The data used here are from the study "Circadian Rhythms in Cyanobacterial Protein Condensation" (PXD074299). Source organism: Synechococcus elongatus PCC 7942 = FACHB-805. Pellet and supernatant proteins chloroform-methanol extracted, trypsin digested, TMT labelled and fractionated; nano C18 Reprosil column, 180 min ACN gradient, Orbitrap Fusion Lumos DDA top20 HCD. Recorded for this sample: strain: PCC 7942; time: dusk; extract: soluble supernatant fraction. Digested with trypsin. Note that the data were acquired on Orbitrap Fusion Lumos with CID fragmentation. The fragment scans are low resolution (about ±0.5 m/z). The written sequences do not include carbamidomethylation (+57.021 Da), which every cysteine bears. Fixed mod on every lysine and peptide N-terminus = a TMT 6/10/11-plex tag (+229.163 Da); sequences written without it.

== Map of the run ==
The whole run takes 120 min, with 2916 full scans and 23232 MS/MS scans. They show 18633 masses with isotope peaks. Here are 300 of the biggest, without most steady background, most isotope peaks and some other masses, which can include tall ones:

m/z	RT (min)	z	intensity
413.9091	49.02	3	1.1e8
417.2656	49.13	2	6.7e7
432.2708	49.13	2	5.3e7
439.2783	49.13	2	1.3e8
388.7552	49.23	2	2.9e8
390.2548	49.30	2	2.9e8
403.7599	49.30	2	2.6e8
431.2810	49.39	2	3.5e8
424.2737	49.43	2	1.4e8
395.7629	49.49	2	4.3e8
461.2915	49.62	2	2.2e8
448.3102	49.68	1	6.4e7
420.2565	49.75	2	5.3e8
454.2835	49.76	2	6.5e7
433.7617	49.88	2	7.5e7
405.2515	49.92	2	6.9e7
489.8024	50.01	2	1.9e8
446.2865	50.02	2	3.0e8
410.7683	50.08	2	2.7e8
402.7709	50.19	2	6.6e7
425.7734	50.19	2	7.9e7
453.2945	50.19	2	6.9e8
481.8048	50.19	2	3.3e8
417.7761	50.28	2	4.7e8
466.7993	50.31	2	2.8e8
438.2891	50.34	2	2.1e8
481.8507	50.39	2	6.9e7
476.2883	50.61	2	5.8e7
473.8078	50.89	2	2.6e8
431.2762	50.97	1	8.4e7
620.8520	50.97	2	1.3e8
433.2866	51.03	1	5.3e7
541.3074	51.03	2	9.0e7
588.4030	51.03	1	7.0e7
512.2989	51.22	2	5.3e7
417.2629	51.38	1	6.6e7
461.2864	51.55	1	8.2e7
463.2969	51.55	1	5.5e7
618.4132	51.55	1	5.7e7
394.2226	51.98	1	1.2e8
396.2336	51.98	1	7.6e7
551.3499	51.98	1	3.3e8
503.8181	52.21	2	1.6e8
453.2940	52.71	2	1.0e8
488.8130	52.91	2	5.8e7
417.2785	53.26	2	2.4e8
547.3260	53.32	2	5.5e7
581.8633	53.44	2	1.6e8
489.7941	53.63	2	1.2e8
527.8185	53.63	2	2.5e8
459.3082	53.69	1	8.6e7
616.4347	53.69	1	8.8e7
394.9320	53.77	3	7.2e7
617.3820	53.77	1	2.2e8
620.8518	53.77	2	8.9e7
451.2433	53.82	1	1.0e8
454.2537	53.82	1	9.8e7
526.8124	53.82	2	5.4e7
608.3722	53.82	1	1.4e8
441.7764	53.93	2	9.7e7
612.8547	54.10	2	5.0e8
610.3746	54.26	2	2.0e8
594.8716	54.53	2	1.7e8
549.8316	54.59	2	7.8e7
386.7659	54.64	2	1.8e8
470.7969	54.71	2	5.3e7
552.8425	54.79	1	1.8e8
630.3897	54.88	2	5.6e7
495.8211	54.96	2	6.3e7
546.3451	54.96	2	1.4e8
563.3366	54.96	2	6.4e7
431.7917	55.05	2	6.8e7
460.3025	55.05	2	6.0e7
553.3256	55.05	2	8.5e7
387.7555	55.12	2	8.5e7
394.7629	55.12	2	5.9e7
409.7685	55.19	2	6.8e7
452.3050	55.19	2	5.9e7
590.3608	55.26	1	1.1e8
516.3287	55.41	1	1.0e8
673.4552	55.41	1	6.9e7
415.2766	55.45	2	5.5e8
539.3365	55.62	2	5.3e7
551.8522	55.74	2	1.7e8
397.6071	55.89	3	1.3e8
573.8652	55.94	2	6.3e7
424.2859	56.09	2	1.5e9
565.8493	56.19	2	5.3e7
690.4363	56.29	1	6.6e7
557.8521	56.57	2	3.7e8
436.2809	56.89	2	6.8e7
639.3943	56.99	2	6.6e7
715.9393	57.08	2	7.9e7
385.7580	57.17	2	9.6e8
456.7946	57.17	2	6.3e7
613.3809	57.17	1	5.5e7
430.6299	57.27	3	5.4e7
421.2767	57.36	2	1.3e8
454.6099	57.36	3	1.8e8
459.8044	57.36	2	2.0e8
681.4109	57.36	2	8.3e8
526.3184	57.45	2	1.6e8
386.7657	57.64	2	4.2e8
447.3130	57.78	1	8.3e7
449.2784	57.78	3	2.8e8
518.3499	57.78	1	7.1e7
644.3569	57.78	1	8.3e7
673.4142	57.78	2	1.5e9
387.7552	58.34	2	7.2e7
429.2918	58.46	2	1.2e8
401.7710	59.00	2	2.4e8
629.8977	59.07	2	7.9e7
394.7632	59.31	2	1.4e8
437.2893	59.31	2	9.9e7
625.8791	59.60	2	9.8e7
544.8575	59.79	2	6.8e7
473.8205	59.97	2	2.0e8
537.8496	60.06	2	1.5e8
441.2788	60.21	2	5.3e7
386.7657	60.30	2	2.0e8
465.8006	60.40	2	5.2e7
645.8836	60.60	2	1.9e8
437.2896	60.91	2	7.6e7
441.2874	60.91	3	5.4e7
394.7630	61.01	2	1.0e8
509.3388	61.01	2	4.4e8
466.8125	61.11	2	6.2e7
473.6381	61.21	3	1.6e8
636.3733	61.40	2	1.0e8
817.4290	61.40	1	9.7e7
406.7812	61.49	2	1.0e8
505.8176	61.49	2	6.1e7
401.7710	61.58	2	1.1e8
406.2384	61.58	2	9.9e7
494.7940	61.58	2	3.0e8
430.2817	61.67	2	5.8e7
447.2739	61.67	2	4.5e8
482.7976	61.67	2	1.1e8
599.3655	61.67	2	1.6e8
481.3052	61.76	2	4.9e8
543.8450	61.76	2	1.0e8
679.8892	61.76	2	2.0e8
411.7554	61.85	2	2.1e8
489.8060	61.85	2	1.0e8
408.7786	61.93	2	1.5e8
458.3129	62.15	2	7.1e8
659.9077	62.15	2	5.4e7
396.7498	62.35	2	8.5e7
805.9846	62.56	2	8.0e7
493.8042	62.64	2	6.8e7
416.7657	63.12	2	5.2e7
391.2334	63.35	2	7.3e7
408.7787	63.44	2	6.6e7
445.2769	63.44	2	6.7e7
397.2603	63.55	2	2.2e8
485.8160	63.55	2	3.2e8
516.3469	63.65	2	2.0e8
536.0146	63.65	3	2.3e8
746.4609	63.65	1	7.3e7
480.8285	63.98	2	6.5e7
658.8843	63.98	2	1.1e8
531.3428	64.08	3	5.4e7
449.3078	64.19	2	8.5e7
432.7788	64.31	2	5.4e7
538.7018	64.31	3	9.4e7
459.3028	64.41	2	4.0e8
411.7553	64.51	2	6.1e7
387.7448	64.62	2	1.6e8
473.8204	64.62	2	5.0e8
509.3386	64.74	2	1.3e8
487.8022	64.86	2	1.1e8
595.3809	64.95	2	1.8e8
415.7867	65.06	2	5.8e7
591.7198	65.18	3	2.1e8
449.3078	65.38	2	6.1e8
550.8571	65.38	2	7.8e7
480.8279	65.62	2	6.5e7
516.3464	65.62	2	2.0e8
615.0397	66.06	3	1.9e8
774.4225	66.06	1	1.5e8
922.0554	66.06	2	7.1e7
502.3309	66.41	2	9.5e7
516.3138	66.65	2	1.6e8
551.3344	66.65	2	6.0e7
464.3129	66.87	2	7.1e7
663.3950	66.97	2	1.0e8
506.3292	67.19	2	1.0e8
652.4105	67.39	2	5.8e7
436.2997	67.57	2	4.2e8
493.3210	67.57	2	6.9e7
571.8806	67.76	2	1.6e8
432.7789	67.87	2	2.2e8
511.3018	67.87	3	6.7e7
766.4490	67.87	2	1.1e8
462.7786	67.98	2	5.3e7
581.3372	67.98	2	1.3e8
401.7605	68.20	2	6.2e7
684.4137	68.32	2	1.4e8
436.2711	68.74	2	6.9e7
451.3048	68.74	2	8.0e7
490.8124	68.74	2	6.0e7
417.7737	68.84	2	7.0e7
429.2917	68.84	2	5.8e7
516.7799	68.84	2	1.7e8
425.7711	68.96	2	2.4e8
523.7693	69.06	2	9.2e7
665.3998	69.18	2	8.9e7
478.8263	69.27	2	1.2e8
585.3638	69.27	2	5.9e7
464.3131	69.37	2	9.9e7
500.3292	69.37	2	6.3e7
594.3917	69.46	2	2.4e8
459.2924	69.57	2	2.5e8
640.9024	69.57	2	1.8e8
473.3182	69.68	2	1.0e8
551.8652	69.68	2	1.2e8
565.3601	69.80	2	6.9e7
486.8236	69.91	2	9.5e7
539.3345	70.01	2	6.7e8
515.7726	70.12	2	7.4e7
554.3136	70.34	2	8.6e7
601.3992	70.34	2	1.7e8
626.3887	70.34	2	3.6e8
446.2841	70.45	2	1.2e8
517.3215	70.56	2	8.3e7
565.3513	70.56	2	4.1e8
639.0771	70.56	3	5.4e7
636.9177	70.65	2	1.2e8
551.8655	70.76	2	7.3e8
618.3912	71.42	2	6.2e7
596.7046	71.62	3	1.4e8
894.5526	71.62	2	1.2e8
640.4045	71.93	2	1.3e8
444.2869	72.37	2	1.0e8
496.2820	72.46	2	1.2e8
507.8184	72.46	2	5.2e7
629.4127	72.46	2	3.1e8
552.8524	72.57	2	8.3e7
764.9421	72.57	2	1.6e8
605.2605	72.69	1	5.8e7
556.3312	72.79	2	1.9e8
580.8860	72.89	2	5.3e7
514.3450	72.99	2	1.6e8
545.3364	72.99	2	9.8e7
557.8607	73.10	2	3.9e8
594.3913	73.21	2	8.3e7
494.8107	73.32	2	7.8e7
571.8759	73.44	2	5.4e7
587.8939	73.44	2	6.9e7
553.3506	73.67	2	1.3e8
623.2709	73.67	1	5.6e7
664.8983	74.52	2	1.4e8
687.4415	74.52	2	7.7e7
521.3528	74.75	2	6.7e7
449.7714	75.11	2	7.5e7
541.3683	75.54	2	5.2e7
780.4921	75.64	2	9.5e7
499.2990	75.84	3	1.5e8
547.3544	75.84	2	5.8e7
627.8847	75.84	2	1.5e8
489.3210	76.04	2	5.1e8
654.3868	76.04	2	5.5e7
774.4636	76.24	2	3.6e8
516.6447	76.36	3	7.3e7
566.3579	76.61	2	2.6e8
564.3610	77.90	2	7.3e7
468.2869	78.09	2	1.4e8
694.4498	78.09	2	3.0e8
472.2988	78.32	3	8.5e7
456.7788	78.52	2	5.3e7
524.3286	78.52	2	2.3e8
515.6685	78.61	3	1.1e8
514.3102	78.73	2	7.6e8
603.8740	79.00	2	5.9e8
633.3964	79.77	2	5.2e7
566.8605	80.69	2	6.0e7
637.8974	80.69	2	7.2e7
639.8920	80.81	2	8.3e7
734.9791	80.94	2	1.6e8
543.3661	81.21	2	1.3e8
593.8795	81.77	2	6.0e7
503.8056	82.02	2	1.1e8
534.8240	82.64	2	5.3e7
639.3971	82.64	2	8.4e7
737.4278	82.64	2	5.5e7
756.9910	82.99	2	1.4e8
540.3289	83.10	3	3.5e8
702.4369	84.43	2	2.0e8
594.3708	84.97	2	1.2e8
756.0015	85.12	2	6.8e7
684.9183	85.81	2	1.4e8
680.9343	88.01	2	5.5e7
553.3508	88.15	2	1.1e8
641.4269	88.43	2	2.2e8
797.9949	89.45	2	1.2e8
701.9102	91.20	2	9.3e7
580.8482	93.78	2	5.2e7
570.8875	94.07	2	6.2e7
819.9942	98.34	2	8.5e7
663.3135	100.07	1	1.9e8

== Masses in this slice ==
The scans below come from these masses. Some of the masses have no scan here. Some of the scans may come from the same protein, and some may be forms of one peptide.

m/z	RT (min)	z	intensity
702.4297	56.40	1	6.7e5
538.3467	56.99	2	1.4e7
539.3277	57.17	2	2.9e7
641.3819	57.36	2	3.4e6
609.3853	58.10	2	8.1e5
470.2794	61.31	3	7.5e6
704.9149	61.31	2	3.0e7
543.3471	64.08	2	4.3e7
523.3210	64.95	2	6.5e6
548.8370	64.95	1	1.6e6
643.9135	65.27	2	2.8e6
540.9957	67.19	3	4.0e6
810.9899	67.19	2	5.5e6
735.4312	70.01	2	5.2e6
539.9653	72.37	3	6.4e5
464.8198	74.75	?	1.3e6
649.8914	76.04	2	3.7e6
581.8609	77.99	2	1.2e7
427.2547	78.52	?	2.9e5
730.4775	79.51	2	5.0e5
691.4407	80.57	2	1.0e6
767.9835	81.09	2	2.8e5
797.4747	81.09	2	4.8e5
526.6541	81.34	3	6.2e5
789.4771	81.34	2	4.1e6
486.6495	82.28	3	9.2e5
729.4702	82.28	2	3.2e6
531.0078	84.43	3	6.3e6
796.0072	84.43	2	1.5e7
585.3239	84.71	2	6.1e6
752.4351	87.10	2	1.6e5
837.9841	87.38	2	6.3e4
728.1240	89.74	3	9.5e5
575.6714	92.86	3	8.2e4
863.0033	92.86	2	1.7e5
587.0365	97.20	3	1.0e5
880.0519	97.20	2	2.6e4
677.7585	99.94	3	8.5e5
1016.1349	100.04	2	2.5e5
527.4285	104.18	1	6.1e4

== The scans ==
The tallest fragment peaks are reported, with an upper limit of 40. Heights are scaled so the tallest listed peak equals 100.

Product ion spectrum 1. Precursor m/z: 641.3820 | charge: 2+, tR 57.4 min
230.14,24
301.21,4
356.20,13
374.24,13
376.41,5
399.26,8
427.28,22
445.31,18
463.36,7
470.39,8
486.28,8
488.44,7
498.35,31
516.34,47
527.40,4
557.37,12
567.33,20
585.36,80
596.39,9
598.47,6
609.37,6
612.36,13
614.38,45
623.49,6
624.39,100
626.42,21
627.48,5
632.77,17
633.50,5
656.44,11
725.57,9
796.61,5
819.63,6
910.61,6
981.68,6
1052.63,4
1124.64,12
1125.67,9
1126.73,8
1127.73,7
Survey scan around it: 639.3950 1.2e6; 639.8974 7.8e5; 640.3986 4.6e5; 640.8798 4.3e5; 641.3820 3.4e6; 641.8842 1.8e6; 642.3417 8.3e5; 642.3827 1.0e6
Fragment ions: 626.42 = y3; 445.31 = y2-H2O; 557.37 = b4; 656.44 = b5; 725.57 = y4; 486.28 = b3; 463.36 = y2; 819.63 = b6; 609.37 = y3-NH3; 910.61 = y6; 981.68 = y7; 376.41 = y1; 796.61 = y5; 627.48 = y3 isotope; 301.21 = b1
Rank 1: AANAVYSK (near certain)
Protein: C-phycocyanin alpha subunit (cpcA1, P13530) (or a close relative)

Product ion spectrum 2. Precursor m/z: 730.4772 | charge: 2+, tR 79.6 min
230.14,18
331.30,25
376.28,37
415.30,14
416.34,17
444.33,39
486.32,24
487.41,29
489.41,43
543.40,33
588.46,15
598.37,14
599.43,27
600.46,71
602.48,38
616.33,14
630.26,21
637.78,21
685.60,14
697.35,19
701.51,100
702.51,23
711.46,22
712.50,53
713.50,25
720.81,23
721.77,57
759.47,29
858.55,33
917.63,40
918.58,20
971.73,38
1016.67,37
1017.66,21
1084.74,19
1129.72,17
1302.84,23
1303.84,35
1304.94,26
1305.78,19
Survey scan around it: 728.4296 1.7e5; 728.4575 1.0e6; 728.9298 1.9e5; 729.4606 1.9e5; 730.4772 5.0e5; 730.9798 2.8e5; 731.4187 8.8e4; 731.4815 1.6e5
Fragment ions: 701.51 = y4; 721.77 = precursor-H2O 2+; 489.41 = y2; 917.63 = y6; 444.33 = b2; 602.48 = y3; 971.73 = b7; 376.28 = y1; 1016.67 = y7; 858.55 = b6; 543.40 = b3; 759.47 = b5; 331.30 = b1; 702.51 = y4 isotope; 1017.66 = y7 isotope; 918.58 = y6 isotope; 1084.74 = b8; 416.34 = a2; 1129.72 = y8
Rank 1: TIVSQ[Deamidated]VILK (near certain)
Protein: Allophycocyanin alpha-B chain (syc1273_d, P11390)

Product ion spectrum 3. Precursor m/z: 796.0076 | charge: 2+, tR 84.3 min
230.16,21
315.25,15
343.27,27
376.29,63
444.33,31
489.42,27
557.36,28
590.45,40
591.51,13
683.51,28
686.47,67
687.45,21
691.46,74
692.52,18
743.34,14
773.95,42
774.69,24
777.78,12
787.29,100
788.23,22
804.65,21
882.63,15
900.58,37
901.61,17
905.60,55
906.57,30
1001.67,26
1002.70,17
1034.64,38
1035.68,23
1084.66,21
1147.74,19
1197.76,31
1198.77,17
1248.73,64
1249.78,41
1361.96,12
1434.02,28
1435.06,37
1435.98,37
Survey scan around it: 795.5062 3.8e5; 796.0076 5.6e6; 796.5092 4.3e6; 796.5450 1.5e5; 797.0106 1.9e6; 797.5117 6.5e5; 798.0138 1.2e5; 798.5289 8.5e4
Fragment ions: 787.29 = precursor-H2O 2+; 691.46 = y4; 686.47 = b4; 1248.73 = y9; 376.29 = y1; 905.60 = y6; 1249.78 = y9 isotope; 590.45 = y3; 1034.64 = y7; 900.58 = b6; 1197.76 = b9-H2O; 444.33 = b2; 906.57 = y6 isotope; 557.36 = b3; 489.42 = y2; 343.27 = b1; 1001.67 = b7; 1035.68 = y7 isotope; 1084.66 = b8-H2O; 804.65 = y5; 687.45 = b4 isotope; 1147.74 = y8; 692.52 = y4 isotope; 1198.77 = b9-H2O isotope; 1002.70 = b7 isotope; 901.61 = b6 isotope; 315.25 = a1; 882.63 = b6-H2O; 591.51 = y3 isotope
Rank 1: ITLETLTTIK (near certain)
Protein: Gamma-glutamyl phosphate reductase (proA, Q31KZ6)

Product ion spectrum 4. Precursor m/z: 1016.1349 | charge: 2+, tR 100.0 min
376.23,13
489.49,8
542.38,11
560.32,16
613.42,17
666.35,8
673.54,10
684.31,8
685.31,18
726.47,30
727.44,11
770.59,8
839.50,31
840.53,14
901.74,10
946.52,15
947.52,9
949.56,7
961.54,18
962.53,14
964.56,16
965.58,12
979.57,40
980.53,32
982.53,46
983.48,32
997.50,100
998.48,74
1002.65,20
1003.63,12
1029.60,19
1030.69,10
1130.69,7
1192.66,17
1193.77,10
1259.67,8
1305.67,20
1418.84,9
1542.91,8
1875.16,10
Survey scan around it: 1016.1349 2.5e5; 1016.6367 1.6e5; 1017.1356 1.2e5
Fragment ions: 839.50 = b6; 726.47 = b5; 1305.67 = y10; 1002.65 = b7; 1029.60 = y8; 613.42 = b4; 1192.66 = y9; 560.32 = y3; 840.53 = b6 isotope; 376.23 = y1; 1003.63 = b7 isotope; 727.44 = b5 isotope; 542.38 = b3 or y3-H2O; 673.54 = y4; 1193.77 = y9 isotope; 1030.69 = y8 isotope; 901.74 = y6; 1418.84 = y11; 1259.67 = b10; 1542.91 = b13; 489.49 = y2; 1130.69 = b9
Rank 1: LAQALLYGAEVLAIK (near certain)
Protein: Threonine synthase (Synpcc7942_2612, Q31JX7)

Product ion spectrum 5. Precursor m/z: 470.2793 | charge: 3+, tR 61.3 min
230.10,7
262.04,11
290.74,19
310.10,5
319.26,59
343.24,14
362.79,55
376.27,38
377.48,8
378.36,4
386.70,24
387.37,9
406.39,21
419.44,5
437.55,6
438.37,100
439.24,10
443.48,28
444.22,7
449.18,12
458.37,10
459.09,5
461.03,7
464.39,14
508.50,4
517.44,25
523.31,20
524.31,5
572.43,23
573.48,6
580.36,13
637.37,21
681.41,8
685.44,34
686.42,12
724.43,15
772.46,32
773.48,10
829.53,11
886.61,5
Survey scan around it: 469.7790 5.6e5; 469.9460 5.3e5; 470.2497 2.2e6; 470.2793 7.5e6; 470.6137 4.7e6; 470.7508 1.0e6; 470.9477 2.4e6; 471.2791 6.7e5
Fragment ions: 319.26 = y4 2+; 362.79 = y5 2+; 376.27 = y1; 685.44 = b4; 772.46 = b5; 517.44 = b8 2+; 386.70 = b5 2+; 572.43 = b3; 406.39 = b6-H2O 2+; 637.37 = y4; 523.31 = y2; 290.74 = y3 2+; 724.43 = y5; 464.39 = precursor-H2O 3+; 343.24 = b1 or b4 2+; 580.36 = y3; 686.42 = b4 isotope; 829.53 = b6; 773.48 = b5 isotope; 444.22 = b2; 573.48 = b3 isotope; 419.44 = y6 2+; 886.61 = b7; 524.31 = y2 isotope; 508.50 = b8-H2O 2+
Rank 1: ITQISGGM[Oxidation]K (near certain)
Protein: Bicarbonate transport ATP-binding protein CmpD (cmpD, Q55108)

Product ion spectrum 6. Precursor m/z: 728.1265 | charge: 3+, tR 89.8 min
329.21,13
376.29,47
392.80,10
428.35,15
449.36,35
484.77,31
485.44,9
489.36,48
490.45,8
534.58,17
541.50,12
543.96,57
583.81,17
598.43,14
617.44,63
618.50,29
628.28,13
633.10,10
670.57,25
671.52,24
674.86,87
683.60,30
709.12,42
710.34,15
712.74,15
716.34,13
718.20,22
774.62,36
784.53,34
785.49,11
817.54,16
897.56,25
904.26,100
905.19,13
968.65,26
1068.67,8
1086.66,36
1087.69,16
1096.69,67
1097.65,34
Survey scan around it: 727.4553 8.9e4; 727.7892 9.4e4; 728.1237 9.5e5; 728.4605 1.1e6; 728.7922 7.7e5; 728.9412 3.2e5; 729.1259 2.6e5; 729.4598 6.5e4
Fragment ions: 904.26 = b15 2+; 1096.69 = b8; 617.44 = y3; 543.96 = y8 2+; 489.36 = y2; 376.29 = y1; 1086.66 = y8; 774.62 = b13-H2O 2+; 1097.65 = b8 isotope; 784.53 = b5; 683.60 = b11 2+; 618.50 = y3 isotope; 968.65 = b7; 897.56 = b6; 718.20 = b12-H2O 2+; 817.54 = y5; 1087.69 = y8 isotope; 785.49 = b5 isotope; 633.10 = b10 2+; 392.80 = b5 2+; 490.45 = y2 isotope
Rank 1: LQSLLLAQPATSLQLK (near certain)
Protein: RING-type E3 ubiquitin transferase (Synpcc7942_1526, Q31N13)

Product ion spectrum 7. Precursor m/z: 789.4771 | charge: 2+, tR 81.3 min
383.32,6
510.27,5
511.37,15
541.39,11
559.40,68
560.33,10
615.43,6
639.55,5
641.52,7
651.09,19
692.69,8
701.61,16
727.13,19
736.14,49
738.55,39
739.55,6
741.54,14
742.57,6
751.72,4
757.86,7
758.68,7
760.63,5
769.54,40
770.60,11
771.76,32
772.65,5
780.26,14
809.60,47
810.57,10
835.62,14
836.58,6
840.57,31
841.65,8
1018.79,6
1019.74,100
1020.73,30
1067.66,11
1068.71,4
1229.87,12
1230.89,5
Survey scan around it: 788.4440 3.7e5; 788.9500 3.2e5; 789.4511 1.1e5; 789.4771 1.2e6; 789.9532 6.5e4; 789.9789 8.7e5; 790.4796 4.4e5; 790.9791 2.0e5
Fragment ions: 1019.74 = b8; 559.40 = y6; 809.60 = b6; 769.54 = y8; 738.55 = b5; 840.57 = y9; 1020.73 = b8 isotope; 511.37 = b3; 1229.87 = b10; 541.39 = y6-H2O; 770.60 = y8 isotope; 1067.66 = y11; 810.57 = b6 isotope; 560.33 = y6 isotope; 841.65 = y9 isotope; 739.55 = b5 isotope; 1230.89 = b10 isotope; 639.55 = b4; 1068.71 = y11 isotope
Rank 1: APIQVAPIPLATSA (very likely)
Protein: Nitrate import ATP-binding protein NrtC (nrtC, P38045)

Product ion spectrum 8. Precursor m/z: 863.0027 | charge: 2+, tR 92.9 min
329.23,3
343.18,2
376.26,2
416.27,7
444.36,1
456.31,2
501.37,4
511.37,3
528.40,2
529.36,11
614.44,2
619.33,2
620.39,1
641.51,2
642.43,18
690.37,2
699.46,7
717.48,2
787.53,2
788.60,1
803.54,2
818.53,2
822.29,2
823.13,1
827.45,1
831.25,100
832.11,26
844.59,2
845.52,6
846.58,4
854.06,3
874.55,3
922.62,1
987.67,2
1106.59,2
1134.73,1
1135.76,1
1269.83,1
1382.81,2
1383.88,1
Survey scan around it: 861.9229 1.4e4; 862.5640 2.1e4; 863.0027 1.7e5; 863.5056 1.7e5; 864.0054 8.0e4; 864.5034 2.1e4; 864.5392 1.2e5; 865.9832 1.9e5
Fragment ions: 416.27 = a2; 854.06 = precursor-H2O 2+; 874.55 = y8; 619.33 = y5; 690.37 = y6; 1106.59 = b8; 456.31 = y4
Rank 1: TLM[Oxidation]FLAIAYPALR (very likely)
Protein: Protein translocase subunit SecD (secD, Q31RZ5)

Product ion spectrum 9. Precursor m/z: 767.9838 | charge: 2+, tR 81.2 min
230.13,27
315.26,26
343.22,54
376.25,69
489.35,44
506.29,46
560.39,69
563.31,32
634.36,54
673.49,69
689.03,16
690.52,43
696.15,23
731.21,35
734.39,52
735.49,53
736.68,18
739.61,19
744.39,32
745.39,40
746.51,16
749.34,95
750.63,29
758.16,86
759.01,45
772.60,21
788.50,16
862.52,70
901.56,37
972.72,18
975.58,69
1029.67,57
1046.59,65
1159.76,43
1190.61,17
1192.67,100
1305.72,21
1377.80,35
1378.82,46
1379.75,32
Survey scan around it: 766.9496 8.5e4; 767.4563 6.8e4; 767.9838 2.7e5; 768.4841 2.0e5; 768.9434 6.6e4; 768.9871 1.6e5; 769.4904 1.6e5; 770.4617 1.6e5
Compared with scan 4, this peptide measures about 496.30 Da lighter. Recurring here: that scan's y1, y2, y3, y4, y6, y8 and y9. Moved by the same mass: scan 4's b6 to 343.22 (b1 here), b7 to 506.29 (b2 here), b9 to 634.36 (b4 here), b13 to 1046.59 (b8 here).
Fragment ions: 1192.67 = y9; 862.52 = b6; 560.39 = y3; 673.49 = y4; 376.25 = y1; 975.58 = b7; 1046.59 = b8; 1029.67 = y8; 343.22 = b1; 634.36 = b4; 506.29 = b2; 489.35 = y2; 1159.76 = b9; 745.39 = b5-H2O; 901.56 = y6; 563.31 = b3; 315.26 = a1; 772.60 = y5; 972.72 = y7; 746.51 = b5-H2O isotope
Rank 1: LYGAEVLAIK (near certain)
Protein: Threonine synthase (Synpcc7942_2612, Q31JX7)

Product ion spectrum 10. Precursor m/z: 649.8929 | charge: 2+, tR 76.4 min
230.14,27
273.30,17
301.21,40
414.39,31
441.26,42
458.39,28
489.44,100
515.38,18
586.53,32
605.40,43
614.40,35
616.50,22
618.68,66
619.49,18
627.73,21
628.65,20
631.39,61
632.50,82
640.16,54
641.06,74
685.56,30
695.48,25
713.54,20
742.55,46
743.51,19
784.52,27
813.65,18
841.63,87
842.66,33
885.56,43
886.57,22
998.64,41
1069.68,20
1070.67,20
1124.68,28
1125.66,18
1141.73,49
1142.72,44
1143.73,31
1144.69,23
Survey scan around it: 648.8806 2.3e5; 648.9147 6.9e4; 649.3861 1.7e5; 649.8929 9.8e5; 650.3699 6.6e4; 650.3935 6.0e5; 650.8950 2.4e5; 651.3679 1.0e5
Fragment ions: 841.63 = b7; 641.06 = precursor-H2O 2+; 742.55 = b6; 885.56 = y8; 998.64 = y9; 301.21 = b1; 614.40 = y5; 842.66 = b7 isotope; 586.53 = b4; 414.39 = b2; 685.56 = b5; 458.39 = y3; 1124.68 = b9; 784.52 = y7; 695.48 = y6-H2O; 886.57 = y8 isotope; 713.54 = y6; 743.51 = b6 isotope; 1125.66 = b9 isotope; 813.65 = a7; 515.38 = b3; 273.30 = a1
Rank 1: ALTAVGVPWR (near certain)
Protein: threonine-phosphate decarboxylase (Synpcc7942_1109, Q31P80)

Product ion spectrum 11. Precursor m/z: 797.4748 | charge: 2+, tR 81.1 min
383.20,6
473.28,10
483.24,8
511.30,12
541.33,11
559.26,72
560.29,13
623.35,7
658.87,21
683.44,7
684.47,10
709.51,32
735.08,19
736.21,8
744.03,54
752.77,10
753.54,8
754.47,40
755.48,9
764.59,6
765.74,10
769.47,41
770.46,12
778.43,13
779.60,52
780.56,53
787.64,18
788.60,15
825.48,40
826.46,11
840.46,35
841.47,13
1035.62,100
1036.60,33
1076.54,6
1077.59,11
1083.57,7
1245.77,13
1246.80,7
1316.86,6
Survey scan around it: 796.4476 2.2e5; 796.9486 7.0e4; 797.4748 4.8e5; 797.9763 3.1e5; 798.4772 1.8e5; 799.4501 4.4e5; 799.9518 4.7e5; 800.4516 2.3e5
Fragment ions: no assignments
Rank 1: unassigned

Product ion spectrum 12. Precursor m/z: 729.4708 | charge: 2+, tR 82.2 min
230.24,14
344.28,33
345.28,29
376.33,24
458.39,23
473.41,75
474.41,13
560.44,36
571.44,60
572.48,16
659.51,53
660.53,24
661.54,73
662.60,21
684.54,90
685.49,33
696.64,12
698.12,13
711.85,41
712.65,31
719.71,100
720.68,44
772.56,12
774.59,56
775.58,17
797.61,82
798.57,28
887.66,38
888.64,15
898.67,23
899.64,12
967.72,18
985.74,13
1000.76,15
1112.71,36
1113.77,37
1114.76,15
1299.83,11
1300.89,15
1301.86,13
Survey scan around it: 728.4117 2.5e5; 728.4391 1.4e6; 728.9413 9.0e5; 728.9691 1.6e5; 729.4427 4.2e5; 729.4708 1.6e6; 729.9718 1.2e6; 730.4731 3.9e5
Fragment ions: 684.54 = b4; 797.61 = b5; 473.41 = y2; 661.54 = y4; 571.44 = b3; 774.59 = y5; 887.66 = y6; 1113.77 = y8; 560.44 = y3; 685.49 = b4 isotope; 345.28 = b1; 798.57 = b5 isotope; 376.33 = y1; 898.67 = b6; 458.39 = b2; 662.60 = y4 isotope; 967.72 = b7-H2O; 775.58 = y5 isotope; 572.48 = b3 isotope; 1114.76 = y8 isotope; 1000.76 = y7; 888.64 = y6 isotope; 474.41 = y2 isotope; 985.74 = b7; 899.64 = b6 isotope
Rank 1: DLLLLTSPK (near certain)
Protein: DNA 3'-5' helicase (Synpcc7942_1157, Q31P32)

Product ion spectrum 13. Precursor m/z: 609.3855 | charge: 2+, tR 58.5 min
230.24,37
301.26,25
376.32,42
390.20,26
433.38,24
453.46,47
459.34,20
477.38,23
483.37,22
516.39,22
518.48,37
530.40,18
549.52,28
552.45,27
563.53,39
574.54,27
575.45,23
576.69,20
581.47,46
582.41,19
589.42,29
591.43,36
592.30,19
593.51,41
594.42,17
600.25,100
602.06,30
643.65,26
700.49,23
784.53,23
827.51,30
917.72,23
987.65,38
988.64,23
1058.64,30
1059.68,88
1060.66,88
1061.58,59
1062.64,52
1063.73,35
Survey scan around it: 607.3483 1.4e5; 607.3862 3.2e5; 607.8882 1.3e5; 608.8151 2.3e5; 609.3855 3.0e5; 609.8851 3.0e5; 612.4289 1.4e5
Fragment ions: 600.25 = precursor-H2O 2+; 376.32 = y1; 518.48 = y3; 589.42 = y4; 301.26 = b1; 700.49 = b6; 917.72 = y8; 516.39 = b4; 459.34 = b3
Rank 1: AASGLAAAK (near certain)
Protein: C-phycocyanin alpha subunit (cpcA1, P13530) (or a close relative)

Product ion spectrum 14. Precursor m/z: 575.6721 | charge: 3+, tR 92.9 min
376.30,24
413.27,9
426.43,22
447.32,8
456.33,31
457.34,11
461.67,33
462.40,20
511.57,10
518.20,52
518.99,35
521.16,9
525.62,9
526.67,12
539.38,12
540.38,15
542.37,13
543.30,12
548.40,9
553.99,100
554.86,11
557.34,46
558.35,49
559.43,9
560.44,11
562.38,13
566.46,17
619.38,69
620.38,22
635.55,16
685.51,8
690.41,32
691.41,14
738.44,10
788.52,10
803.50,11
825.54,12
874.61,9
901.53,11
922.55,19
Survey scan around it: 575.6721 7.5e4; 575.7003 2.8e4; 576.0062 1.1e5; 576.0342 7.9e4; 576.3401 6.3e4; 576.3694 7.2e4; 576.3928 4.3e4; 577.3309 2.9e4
The same neutral mass as scan 8, at another charge and at about the same time. Shared peaks include that scan's y4, y5, y6 and y8.
Fragment ions: 553.99 = b8 2+; 619.38 = y5; 518.20 = b7 2+; 461.67 = b6 2+; 690.41 = y6; 456.33 = y4; 620.38 = y5 isotope; 922.55 = b6; 635.55 = b9 2+; 691.41 = y6 isotope; 803.50 = y7; 457.34 = y4 isotope; 738.44 = b4; 874.61 = y8
Rank 1: TLM[Oxidation]FLAIAYPALR (near certain)
Protein: Protein translocase subunit SecD (secD, Q31RZ5)

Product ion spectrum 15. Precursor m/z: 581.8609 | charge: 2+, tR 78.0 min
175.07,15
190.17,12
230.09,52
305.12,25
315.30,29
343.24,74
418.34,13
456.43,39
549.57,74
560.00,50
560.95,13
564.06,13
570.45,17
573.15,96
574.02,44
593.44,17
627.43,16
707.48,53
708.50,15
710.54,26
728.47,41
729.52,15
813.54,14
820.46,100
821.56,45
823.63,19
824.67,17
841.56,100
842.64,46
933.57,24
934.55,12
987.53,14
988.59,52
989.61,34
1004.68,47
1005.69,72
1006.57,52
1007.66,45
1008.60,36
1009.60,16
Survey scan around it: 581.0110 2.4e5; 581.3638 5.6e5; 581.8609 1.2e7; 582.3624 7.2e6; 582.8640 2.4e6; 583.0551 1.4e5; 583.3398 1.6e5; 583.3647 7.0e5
Fragment ions: 841.56 = b6; 820.46 = y7; 573.15 = precursor-H2O 2+; 343.24 = b1; 707.48 = y6; 988.59 = b7; 842.64 = b6 isotope; 821.56 = y7 isotope; 728.47 = b5; 456.43 = b2; 989.61 = b7 isotope; 315.30 = a1; 710.54 = b5-H2O; 305.12 = y2-NH3; 823.63 = b6-H2O; 570.45 = b3; 593.44 = y5; 627.43 = b4; 729.52 = b5 isotope; 175.07 = y1; 708.50 = y6 isotope; 813.54 = a6; 418.34 = y3-NH3
Rank 1: LINGTLFR (near certain)
Protein: Geranylgeranyl reductase (Synpcc7942_0385, Q31RA2)

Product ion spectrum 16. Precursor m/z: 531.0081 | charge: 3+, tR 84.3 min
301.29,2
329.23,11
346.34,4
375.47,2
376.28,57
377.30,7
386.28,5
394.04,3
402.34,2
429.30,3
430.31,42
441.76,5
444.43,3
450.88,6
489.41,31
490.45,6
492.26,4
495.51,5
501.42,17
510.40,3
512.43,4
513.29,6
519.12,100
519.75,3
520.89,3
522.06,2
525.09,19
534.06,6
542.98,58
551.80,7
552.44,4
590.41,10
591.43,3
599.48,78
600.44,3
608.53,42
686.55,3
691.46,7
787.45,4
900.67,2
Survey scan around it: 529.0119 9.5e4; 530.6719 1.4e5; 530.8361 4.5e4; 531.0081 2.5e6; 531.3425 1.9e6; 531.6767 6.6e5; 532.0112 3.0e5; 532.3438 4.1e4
The same neutral mass as scan 3, at another charge and at about the same time. Shared peaks include scan 3's b4, b6, y1, y2, y3 and y4.
Fragment ions: 599.48 = b9-H2O 2+; 542.98 = b8-H2O 2+; 376.28 = y1; 608.53 = b9 2+; 489.41 = y2; 525.09 = precursor-H2O 3+; 501.42 = b7 2+; 590.41 = y3; 551.80 = b8 2+; 691.46 = y4; 377.30 = y1 isotope; 450.88 = b6 2+; 490.45 = y2 isotope; 787.45 = b5; 591.43 = y3 isotope; 686.55 = b4; 900.67 = b6
Rank 1: ITLETLTTIK (near certain)
Protein: Gamma-glutamyl phosphate reductase (proA, Q31KZ6)

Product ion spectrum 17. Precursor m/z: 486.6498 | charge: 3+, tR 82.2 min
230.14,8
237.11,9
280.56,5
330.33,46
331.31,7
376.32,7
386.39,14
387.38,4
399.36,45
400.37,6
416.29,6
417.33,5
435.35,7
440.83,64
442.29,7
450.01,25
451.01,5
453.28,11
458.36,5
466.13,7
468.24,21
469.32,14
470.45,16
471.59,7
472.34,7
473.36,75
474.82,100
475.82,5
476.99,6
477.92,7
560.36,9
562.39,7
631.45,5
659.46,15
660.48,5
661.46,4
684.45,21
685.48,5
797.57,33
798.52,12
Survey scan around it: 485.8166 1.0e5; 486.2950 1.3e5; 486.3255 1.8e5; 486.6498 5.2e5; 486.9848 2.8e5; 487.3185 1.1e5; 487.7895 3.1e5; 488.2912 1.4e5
Same neutral mass as scan 12, at another charge and at about the same time. Shared peaks include scan 12's b2, b4, b5, y1, y2 and y3.
Fragment ions: 473.36 = y2; 440.83 = b6-H2O 2+; 399.36 = b5 2+; 797.57 = b5; 450.01 = b6 2+; 684.45 = b4; 798.52 = b5 isotope; 237.11 = y2 2+; 560.36 = y3; 376.32 = y1; 435.35 = y6-H2O 2+; 458.36 = b2; 685.48 = b4 isotope
Rank 1: DLLLLTSPK (near certain)
Protein: DNA 3'-5' helicase (Synpcc7942_1157, Q31P32)

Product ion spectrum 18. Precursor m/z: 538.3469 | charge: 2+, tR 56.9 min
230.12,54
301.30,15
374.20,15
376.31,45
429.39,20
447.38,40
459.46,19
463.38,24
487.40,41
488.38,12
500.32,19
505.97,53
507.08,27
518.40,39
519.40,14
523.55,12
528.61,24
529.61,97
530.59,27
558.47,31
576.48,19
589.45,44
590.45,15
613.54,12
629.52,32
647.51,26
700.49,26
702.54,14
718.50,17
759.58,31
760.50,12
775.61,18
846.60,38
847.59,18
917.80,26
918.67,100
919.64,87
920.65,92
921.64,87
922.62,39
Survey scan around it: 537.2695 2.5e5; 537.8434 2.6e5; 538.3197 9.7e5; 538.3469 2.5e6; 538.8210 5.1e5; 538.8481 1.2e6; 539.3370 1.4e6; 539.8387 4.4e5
Against scan 13, the neutral mass is about 142.08 Da lighter. The peaks in common include scan 13's y1, y3 and y4. Shifted by that mass: scan 13's b4 to 374.20 (b2 here), b6 to 558.47 (b4 here).
Fragment ions: 529.61 = precursor-H2O 2+; 376.31 = y1; 589.45 = y4; 487.40 = b3; 447.38 = y2; 518.40 = y3; 629.52 = b5; 558.47 = b4; 759.58 = y6; 700.49 = b6; 429.39 = y2-H2O; 500.32 = y3-H2O; 459.46 = a3; 374.20 = b2; 590.45 = y4 isotope; 702.54 = y5; 519.40 = y3 isotope; 488.38 = b3 isotope; 760.50 = y6 isotope
Rank 1: SGLAAAK (near certain)
Protein: C-phycocyanin alpha subunit (cpcA1, P13530) (or a close relative)

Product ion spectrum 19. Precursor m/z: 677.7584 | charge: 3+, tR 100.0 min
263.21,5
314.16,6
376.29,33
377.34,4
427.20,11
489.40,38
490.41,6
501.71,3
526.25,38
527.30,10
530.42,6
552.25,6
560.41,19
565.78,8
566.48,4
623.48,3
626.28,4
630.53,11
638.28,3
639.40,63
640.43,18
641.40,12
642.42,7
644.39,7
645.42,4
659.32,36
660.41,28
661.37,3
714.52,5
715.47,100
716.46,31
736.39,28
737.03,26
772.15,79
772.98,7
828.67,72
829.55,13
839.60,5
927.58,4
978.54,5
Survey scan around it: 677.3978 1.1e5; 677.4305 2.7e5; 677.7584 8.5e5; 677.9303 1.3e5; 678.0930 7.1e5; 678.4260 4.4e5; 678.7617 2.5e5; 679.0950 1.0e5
Same neutral mass as scan 4, at another charge and at about the same time. The peaks in common include that scan's b6, y1, y2 and y3.
Fragment ions: 772.15 = b13 2+; 828.67 = b14 2+; 489.40 = y2; 376.29 = y1; 736.39 = b12 2+ or y12-H2O 2+; 560.41 = y3; 630.53 = b10 2+; 565.78 = b9 2+; 644.39 = y10-H2O 2+; 530.42 = b8 2+; 490.41 = y2 isotope; 839.60 = b6; 377.34 = y1 isotope
Rank 1: LAQALLYGAEVLAIK (very likely)
Protein: Threonine synthase (Synpcc7942_2612, Q31JX7)

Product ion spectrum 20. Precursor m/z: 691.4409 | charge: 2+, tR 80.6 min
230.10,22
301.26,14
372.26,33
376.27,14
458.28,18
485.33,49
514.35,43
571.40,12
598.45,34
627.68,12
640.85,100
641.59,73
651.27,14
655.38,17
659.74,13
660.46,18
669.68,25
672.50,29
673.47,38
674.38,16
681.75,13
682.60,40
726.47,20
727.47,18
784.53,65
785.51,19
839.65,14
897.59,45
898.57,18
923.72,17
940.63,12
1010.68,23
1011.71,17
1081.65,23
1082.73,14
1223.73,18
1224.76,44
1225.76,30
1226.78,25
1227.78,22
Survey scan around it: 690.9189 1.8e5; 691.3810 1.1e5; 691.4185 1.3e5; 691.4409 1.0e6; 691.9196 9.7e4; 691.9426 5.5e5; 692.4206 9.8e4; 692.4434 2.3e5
Fragment ions: 784.53 = y8; 485.33 = b3; 897.59 = y9; 682.60 = precursor-H2O 2+; 598.45 = b4; 372.26 = b2; 1081.65 = y11; 1010.68 = y10; 726.47 = b6; 785.51 = y8 isotope; 727.47 = y7; 898.57 = y9 isotope; 655.38 = b5; 1011.71 = y10 isotope; 301.26 = b1; 1082.73 = y11 isotope; 839.65 = b7; 940.63 = b8
Rank 1: AALIGAITLGPR (near certain)
Protein: Ammonium transporter (Synpcc7942_0442, Q31R45)

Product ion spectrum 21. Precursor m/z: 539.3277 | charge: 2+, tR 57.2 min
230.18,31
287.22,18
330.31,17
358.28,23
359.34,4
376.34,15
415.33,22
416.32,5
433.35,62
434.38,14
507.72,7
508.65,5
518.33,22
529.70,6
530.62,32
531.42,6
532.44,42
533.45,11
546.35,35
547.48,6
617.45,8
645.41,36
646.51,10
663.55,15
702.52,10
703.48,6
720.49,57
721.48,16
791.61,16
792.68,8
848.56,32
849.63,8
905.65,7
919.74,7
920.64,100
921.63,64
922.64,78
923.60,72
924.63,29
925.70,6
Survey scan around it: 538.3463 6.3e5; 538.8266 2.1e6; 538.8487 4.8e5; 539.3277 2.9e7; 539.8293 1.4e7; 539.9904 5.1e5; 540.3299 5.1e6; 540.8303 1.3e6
Fragment ions: 433.35 = y2; 720.49 = y5; 532.44 = y3; 645.41 = b5; 546.35 = b4; 530.62 = precursor-H2O 2+; 358.28 = b2; 415.33 = b3; 518.33 = a4; 287.22 = b1; 330.31 = a2; 721.48 = y5 isotope; 791.61 = y6; 376.34 = y1; 663.55 = y4; 434.38 = y2 isotope; 533.45 = y3 isotope; 646.51 = b5 isotope; 702.52 = b6; 617.45 = a5; 792.68 = y6 isotope; 547.48 = b4 isotope
Rank 1: GAGMVGK (near certain)
Protein: Plastocyanin (petE, P55020)

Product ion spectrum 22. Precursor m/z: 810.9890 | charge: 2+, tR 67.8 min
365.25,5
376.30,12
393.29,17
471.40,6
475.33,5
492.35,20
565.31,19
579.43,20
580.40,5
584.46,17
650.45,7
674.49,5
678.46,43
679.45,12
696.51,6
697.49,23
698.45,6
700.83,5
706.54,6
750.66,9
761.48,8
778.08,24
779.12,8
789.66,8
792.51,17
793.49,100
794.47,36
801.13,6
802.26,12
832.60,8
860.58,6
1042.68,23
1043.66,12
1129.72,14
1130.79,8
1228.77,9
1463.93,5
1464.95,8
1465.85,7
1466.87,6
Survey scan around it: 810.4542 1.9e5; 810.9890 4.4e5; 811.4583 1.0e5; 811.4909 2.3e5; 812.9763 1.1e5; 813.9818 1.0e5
Fragment ions: 1042.68 = y8; 492.35 = b2; 579.43 = b3; 565.31 = y9 2+; 393.29 = b1; 1129.72 = y9; 1043.66 = y8 isotope; 802.26 = precursor-H2O 2+; 376.30 = y1; 1228.77 = y10; 761.48 = y5; 789.66 = b5; 1130.79 = y9 isotope; 860.58 = b6; 674.49 = y4; 365.25 = a1; 580.40 = b3 isotope
Rank 1: YVSPIASAQVK (near certain)
Protein: 3-phosphoshikimate 1-carboxyvinyltransferase (aroA, Q31RQ5)

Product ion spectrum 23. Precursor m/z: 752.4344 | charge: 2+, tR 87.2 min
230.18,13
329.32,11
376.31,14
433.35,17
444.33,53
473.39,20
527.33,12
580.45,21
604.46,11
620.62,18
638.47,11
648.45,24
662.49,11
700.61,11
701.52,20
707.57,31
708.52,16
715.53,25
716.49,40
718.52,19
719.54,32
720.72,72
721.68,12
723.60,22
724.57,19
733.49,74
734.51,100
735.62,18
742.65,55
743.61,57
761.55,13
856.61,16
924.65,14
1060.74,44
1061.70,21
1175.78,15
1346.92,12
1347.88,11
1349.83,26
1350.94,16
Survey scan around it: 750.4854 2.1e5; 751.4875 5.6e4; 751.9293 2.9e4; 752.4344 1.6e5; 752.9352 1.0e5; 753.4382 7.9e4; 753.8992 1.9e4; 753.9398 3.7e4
Fragment ions: 444.33 = b2; 1060.74 = y7; 648.45 = b4; 1061.70 = y7 isotope; 580.45 = y3; 473.39 = a3; 433.35 = y2; 856.61 = y5; 1175.78 = y8; 376.31 = y1; 924.65 = b6; 761.55 = b5; 329.32 = b1
Rank 1: VDGFLYFGK (near certain)
Protein: Ammonium transporter (Synpcc7942_0442, Q31R45)

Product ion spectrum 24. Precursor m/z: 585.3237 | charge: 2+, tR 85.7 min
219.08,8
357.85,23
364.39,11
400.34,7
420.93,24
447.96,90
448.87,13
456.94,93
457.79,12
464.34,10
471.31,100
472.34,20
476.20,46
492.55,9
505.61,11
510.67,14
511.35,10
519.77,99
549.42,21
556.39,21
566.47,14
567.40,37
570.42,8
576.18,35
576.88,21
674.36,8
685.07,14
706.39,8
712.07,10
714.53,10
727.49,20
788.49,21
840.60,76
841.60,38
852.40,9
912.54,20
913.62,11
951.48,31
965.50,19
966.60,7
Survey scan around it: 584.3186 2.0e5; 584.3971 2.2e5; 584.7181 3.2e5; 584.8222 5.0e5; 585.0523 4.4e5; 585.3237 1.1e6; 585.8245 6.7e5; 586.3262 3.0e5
Fragment ions: 576.18 = precursor-H2O 2+; 951.48 = b6; 788.49 = b5; 464.34 = b2; 674.36 = b4; 219.08 = y2; 706.39 = y6
Rank 1: SFPLNYSI (likely)
Protein: Sulfate/thiosulfate import ATP-binding protein CysA (cysA, P14788), if the peptide is right

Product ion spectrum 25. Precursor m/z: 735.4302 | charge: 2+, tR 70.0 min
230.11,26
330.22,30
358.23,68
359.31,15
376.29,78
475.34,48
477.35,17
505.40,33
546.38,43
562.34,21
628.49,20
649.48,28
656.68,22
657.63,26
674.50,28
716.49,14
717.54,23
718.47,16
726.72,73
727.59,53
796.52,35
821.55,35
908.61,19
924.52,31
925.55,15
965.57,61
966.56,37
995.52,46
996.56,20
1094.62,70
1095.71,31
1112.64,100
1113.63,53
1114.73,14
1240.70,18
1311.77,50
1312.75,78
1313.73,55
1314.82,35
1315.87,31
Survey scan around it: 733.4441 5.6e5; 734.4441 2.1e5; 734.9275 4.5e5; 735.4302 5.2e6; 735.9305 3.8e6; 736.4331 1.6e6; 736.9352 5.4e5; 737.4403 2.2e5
Fragment ions: 1112.64 = y8; 376.29 = y1; 726.72 = precursor-H2O 2+; 1094.62 = b8; 358.23 = b1; 965.57 = y7; 1113.63 = y8 isotope; 475.34 = y2; 995.52 = b7; 546.38 = y3; 966.56 = y7 isotope; 821.55 = y5; 796.52 = b5; 505.40 = b2; 924.52 = b6; 1095.71 = b8 isotope; 330.22 = a1; 674.50 = y4; 649.48 = b4; 562.34 = b3; 996.56 = b7 isotope; 908.61 = y6; 477.35 = a2; 925.55 = b6 isotope
Rank 1: QFGSFQAVK (near certain)
Protein: Sulfate/thiosulfate import ATP-binding protein CysA (cysA, P14788)

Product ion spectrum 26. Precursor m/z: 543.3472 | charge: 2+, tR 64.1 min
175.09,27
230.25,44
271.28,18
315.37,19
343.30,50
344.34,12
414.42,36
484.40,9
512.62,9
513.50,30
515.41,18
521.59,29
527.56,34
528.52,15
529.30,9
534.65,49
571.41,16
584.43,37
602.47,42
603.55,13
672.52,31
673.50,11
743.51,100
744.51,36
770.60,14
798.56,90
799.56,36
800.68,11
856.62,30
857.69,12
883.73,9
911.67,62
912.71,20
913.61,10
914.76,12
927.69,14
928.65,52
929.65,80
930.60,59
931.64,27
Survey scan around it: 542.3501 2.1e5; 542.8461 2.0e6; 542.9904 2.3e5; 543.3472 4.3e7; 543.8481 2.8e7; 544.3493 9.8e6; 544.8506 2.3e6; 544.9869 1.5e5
Fragment ions: 743.51 = y7; 798.56 = b6; 911.67 = b7; 343.30 = b1; 534.65 = precursor-H2O 2+; 602.47 = b4; 584.43 = b4-H2O; 414.42 = b2; 744.51 = y7 isotope; 799.56 = b6 isotope; 672.52 = y6; 175.09 = y1; 912.71 = b7 isotope; 315.37 = a1; 515.41 = b3; 271.28 = y2-NH3; 571.41 = y5; 770.60 = a6; 603.55 = b4 isotope; 673.50 = y6 isotope; 484.40 = y4
Rank 1: LATSPVLR (near certain)
Protein: Gamma-glutamyl phosphate reductase (proA, Q31KZ6)

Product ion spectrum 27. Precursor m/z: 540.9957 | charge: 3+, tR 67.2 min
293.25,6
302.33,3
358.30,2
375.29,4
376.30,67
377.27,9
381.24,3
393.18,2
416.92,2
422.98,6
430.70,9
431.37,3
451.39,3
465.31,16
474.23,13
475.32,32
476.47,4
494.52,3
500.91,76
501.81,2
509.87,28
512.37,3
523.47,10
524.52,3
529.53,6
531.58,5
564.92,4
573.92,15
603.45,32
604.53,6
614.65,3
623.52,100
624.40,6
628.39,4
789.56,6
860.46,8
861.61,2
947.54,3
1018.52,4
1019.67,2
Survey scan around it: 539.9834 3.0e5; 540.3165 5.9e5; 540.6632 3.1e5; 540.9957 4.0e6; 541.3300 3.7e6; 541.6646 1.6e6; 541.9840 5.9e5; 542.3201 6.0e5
Same neutral mass as scan 22, at another charge. Shared peaks include that scan's b1, b5, b6 and y1.
Fragment ions: 623.52 = b10 2+; 500.91 = b8-H2O 2+; 376.30 = y1; 603.45 = y3; 475.32 = y2; 509.87 = b8 2+; 465.31 = b7-H2O 2+; 573.92 = b9 2+; 474.23 = b7 2+ or b2-H2O; 430.70 = b6 2+; 377.27 = y1 isotope; 860.46 = b6; 604.53 = y3 isotope; 789.56 = b5; 1018.52 = b8; 476.47 = y2 isotope; 947.54 = b7; 381.24 = y5 2+; 302.33 = y3 2+; 416.92 = y6 2+; 861.61 = b6 isotope; 1019.67 = b8 isotope; 358.30 = y1-H2O; 393.18 = b1
Rank 1: YVSPIASAQVK (near certain)
Protein: 3-phosphoshikimate 1-carboxyvinyltransferase (aroA, Q31RQ5)

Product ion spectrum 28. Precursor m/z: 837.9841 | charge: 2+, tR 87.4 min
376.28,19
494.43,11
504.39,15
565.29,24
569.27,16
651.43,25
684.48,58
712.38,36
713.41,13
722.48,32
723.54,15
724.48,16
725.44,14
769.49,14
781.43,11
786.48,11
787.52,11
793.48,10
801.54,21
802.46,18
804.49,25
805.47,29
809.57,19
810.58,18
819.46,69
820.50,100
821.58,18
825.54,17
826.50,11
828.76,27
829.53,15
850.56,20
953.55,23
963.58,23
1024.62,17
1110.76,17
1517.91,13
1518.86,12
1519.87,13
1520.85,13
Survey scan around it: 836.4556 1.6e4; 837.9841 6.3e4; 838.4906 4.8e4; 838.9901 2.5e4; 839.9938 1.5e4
Fragment ions: 684.48 = a4; 712.38 = b4; 722.48 = y4; 651.43 = y3; 565.29 = b3; 953.55 = b6; 963.58 = y6; 850.56 = y5; 376.28 = y1; 1024.62 = b7; 825.54 = b5; 1110.76 = y7; 723.54 = y4 isotope; 504.39 = y2; 713.41 = b4 isotope; 826.50 = b5 isotope; 494.43 = b2
Rank 1: TYAFLQAFQK (near certain)
Protein: DUF3887 domain-containing protein (Synpcc7942_0593, Q31QP4)

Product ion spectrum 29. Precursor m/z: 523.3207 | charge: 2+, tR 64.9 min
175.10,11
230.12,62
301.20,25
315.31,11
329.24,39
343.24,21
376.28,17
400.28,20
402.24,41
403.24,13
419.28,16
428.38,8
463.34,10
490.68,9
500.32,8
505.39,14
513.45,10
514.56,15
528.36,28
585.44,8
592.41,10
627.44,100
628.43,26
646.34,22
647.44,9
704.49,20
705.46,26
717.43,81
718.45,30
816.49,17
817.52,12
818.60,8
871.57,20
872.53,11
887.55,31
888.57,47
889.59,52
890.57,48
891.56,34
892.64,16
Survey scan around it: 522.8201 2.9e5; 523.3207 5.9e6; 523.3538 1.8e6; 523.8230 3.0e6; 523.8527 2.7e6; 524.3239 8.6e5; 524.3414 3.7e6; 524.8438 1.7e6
Fragment ions: 627.44 = b5; 717.43 = y7; 402.24 = y3-NH3; 329.24 = b1; 718.45 = y7 isotope; 528.36 = b4; 628.43 = b5 isotope; 301.20 = a1; 646.34 = y6; 400.28 = b2; 871.57 = b7; 419.28 = y3; 514.56 = precursor-H2O 2+; 403.24 = y3-NH3 isotope; 872.53 = b7 isotope; 175.10 = y1; 647.44 = y6 isotope; 500.32 = a4 or y4-H2O
Rank 1: VAGAVPFR (very likely)
Protein: ATPase (Synpcc7942_0178, Q31RV9)

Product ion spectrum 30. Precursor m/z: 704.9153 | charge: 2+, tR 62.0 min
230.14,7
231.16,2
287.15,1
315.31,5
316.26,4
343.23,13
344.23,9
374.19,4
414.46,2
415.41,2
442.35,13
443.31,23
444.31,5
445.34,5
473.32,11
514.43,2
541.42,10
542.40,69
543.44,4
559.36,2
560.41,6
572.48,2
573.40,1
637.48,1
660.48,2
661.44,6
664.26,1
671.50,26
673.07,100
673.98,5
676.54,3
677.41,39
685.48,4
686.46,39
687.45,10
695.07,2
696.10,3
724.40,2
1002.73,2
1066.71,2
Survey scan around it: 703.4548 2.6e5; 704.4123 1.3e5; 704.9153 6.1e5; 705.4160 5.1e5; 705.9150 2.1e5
The same neutral mass as scan 5, at another charge. Recurring here: scan 5's b3, b4 and y5.
Fragment ions: 343.23 = b1; 315.31 = a1; 685.48 = b4; 696.10 = precursor-H2O 2+; 572.48 = b3; 724.40 = y5
Rank 1: ITQISGGM[Oxidation]K (very likely)
Protein: Bicarbonate transport ATP-binding protein CmpD (cmpD, Q55108)

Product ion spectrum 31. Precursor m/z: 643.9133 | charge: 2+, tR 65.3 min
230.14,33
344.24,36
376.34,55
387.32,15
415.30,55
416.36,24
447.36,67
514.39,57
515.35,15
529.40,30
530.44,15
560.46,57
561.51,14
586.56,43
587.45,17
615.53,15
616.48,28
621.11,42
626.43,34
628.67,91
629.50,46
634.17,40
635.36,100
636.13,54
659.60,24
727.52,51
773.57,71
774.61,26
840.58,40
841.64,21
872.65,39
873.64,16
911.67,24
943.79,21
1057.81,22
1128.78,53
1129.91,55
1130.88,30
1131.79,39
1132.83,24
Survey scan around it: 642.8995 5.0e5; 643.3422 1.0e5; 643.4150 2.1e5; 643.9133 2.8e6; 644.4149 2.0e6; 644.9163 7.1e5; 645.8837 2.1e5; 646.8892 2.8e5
Fragment ions: 635.36 = precursor-H2O 2+; 773.57 = y5; 447.36 = y2; 560.46 = y3; 514.39 = b3; 415.30 = b2; 376.34 = y1; 727.52 = b5; 840.58 = b6; 872.65 = y6; 344.24 = b1; 774.61 = y5 isotope; 911.67 = b7; 659.60 = y4; 841.64 = b6 isotope; 943.79 = y7; 873.64 = y6 isotope; 387.32 = a2; 515.35 = b3 isotope; 561.51 = y3 isotope
Rank 1: NAVNVLAK (near certain)
Protein: Ammonium transporter (Synpcc7942_0442, Q31R45)

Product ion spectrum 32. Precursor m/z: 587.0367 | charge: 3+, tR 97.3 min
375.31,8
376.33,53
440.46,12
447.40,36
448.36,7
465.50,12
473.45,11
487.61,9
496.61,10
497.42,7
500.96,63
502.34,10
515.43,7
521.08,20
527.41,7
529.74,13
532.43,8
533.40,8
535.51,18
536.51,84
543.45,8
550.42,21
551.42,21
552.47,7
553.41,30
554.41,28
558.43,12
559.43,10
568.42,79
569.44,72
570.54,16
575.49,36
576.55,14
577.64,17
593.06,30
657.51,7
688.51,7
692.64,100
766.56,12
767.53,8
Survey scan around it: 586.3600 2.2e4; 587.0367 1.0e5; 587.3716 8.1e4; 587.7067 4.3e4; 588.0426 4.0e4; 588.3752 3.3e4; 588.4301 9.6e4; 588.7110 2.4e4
Fragment ions: 692.64 = b12 2+; 536.51 = b9 2+; 500.96 = b8 2+; 376.33 = y1; 447.40 = y2; 575.49 = y3; 593.06 = b10 2+; 576.55 = y3 isotope; 558.43 = y3-NH3; 465.50 = b7 2+; 448.36 = y2 isotope; 688.51 = y4
Rank 1: IAMSLAIAALQAK (very likely)
Protein: 3-phosphoshikimate 1-carboxyvinyltransferase (aroA, Q31RQ5)

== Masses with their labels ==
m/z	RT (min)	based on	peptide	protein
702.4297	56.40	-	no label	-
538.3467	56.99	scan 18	SGLAAAK	cpcA1 (or a close relative)
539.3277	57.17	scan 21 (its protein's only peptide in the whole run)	GAGMVGK	petE (rests on one peptide)
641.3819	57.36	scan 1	AANAVYSK	cpcA1 (or a close relative)
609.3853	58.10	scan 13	AASGLAAAK	cpcA1 (or a close relative)
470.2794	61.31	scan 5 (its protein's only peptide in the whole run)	ITQISGGM[Oxidation]K	cmpD (rests on one peptide)
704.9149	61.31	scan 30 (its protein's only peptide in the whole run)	ITQISGGM[Oxidation]K	cmpD (rests on one peptide)
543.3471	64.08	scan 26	LATSPVLR	proA
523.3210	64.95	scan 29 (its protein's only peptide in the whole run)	VAGAVPFR	ATPase (Q31RV9) (rests on one peptide)
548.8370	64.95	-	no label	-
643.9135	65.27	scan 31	NAVNVLAK	Ammonium transporter (Q31R45)
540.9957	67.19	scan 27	YVSPIASAQVK	aroA
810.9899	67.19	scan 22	YVSPIASAQVK	aroA
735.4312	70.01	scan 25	QFGSFQAVK	cysA
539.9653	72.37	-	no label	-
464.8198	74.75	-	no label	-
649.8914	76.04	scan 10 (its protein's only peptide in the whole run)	ALTAVGVPWR	threonine-phosphate decarboxylase (Q31P80) (rests on one peptide)
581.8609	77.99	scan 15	LINGTLFR	Geranylgeranyl reductase (Q31RA2)
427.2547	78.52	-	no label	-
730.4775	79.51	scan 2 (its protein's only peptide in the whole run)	TIVSQ[Deamidated]VILK	syc1273_d (rests on one peptide)
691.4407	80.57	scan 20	AALIGAITLGPR	Ammonium transporter (Q31R45)
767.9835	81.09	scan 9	LYGAEVLAIK	Threonine synthase (Q31JX7)
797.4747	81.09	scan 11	no label	-
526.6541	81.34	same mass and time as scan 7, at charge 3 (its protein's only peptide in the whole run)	APIQVAPIPLATSA	nrtC (rests on one peptide)
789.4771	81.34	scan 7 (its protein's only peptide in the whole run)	APIQVAPIPLATSA	nrtC (rests on one peptide)
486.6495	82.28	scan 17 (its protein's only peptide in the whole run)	DLLLLTSPK	DNA 3'-5' helicase (Q31P32) (rests on one peptide)
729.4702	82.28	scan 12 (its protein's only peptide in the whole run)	DLLLLTSPK	DNA 3'-5' helicase (Q31P32) (rests on one peptide)
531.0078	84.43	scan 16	ITLETLTTIK	proA
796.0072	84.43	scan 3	ITLETLTTIK	proA
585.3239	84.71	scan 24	SFPLNYSI (uncertain)	cysA, if the peptide is right
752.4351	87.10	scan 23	VDGFLYFGK	Ammonium transporter (Q31R45)
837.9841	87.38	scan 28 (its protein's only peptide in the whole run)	TYAFLQAFQK	DUF3887 domain-containing protein (Q31QP4) (rests on one peptide)
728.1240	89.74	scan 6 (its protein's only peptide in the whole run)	LQSLLLAQPATSLQLK	RING-type E3 ubiquitin transferase (Q31N13) (rests on one peptide)
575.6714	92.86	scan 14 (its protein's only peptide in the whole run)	TLM[Oxidation]FLAIAYPALR	secD (rests on one peptide)
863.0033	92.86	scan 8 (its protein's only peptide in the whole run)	TLM[Oxidation]FLAIAYPALR	secD (rests on one peptide)
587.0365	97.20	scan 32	IAMSLAIAALQAK	aroA
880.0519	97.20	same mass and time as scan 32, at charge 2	IAMSLAIAALQAK	aroA
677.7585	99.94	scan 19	LAQALLYGAEVLAIK	Threonine synthase (Q31JX7)
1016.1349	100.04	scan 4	LAQALLYGAEVLAIK	Threonine synthase (Q31JX7)
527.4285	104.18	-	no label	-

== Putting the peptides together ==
- Scans 1, 13 and 18: 3 peptides of C-phycocyanin alpha subunit (cpcA1, P13530). These scans cover residues 35-43 and 56-63 of its 163 residues. Each could also come from a close relative.
- Scans 3, 16 and 26: 2 peptides of Gamma-glutamyl phosphate reductase (proA, Q31KZ6). These scans cover residues 216-223 and 397-406 of its 414 residues.
- Scans 4, 9 and 19: 2 peptides of Threonine synthase (Synpcc7942_2612, Q31JX7). These scans cover residues 133-147 of its 366 residues.
- Scans 20, 23 and 31: 3 peptides of Ammonium transporter (Synpcc7942_0442, Q31R45). These scans cover residues 109-116, 142-150 and 253-264 of its 497 residues.
- Scans 22, 27 and 32: 2 peptides of 3-phosphoshikimate 1-carboxyvinyltransferase (aroA, Q31RQ5). These scans cover residues 179-189 and 409-421 of its 448 residues.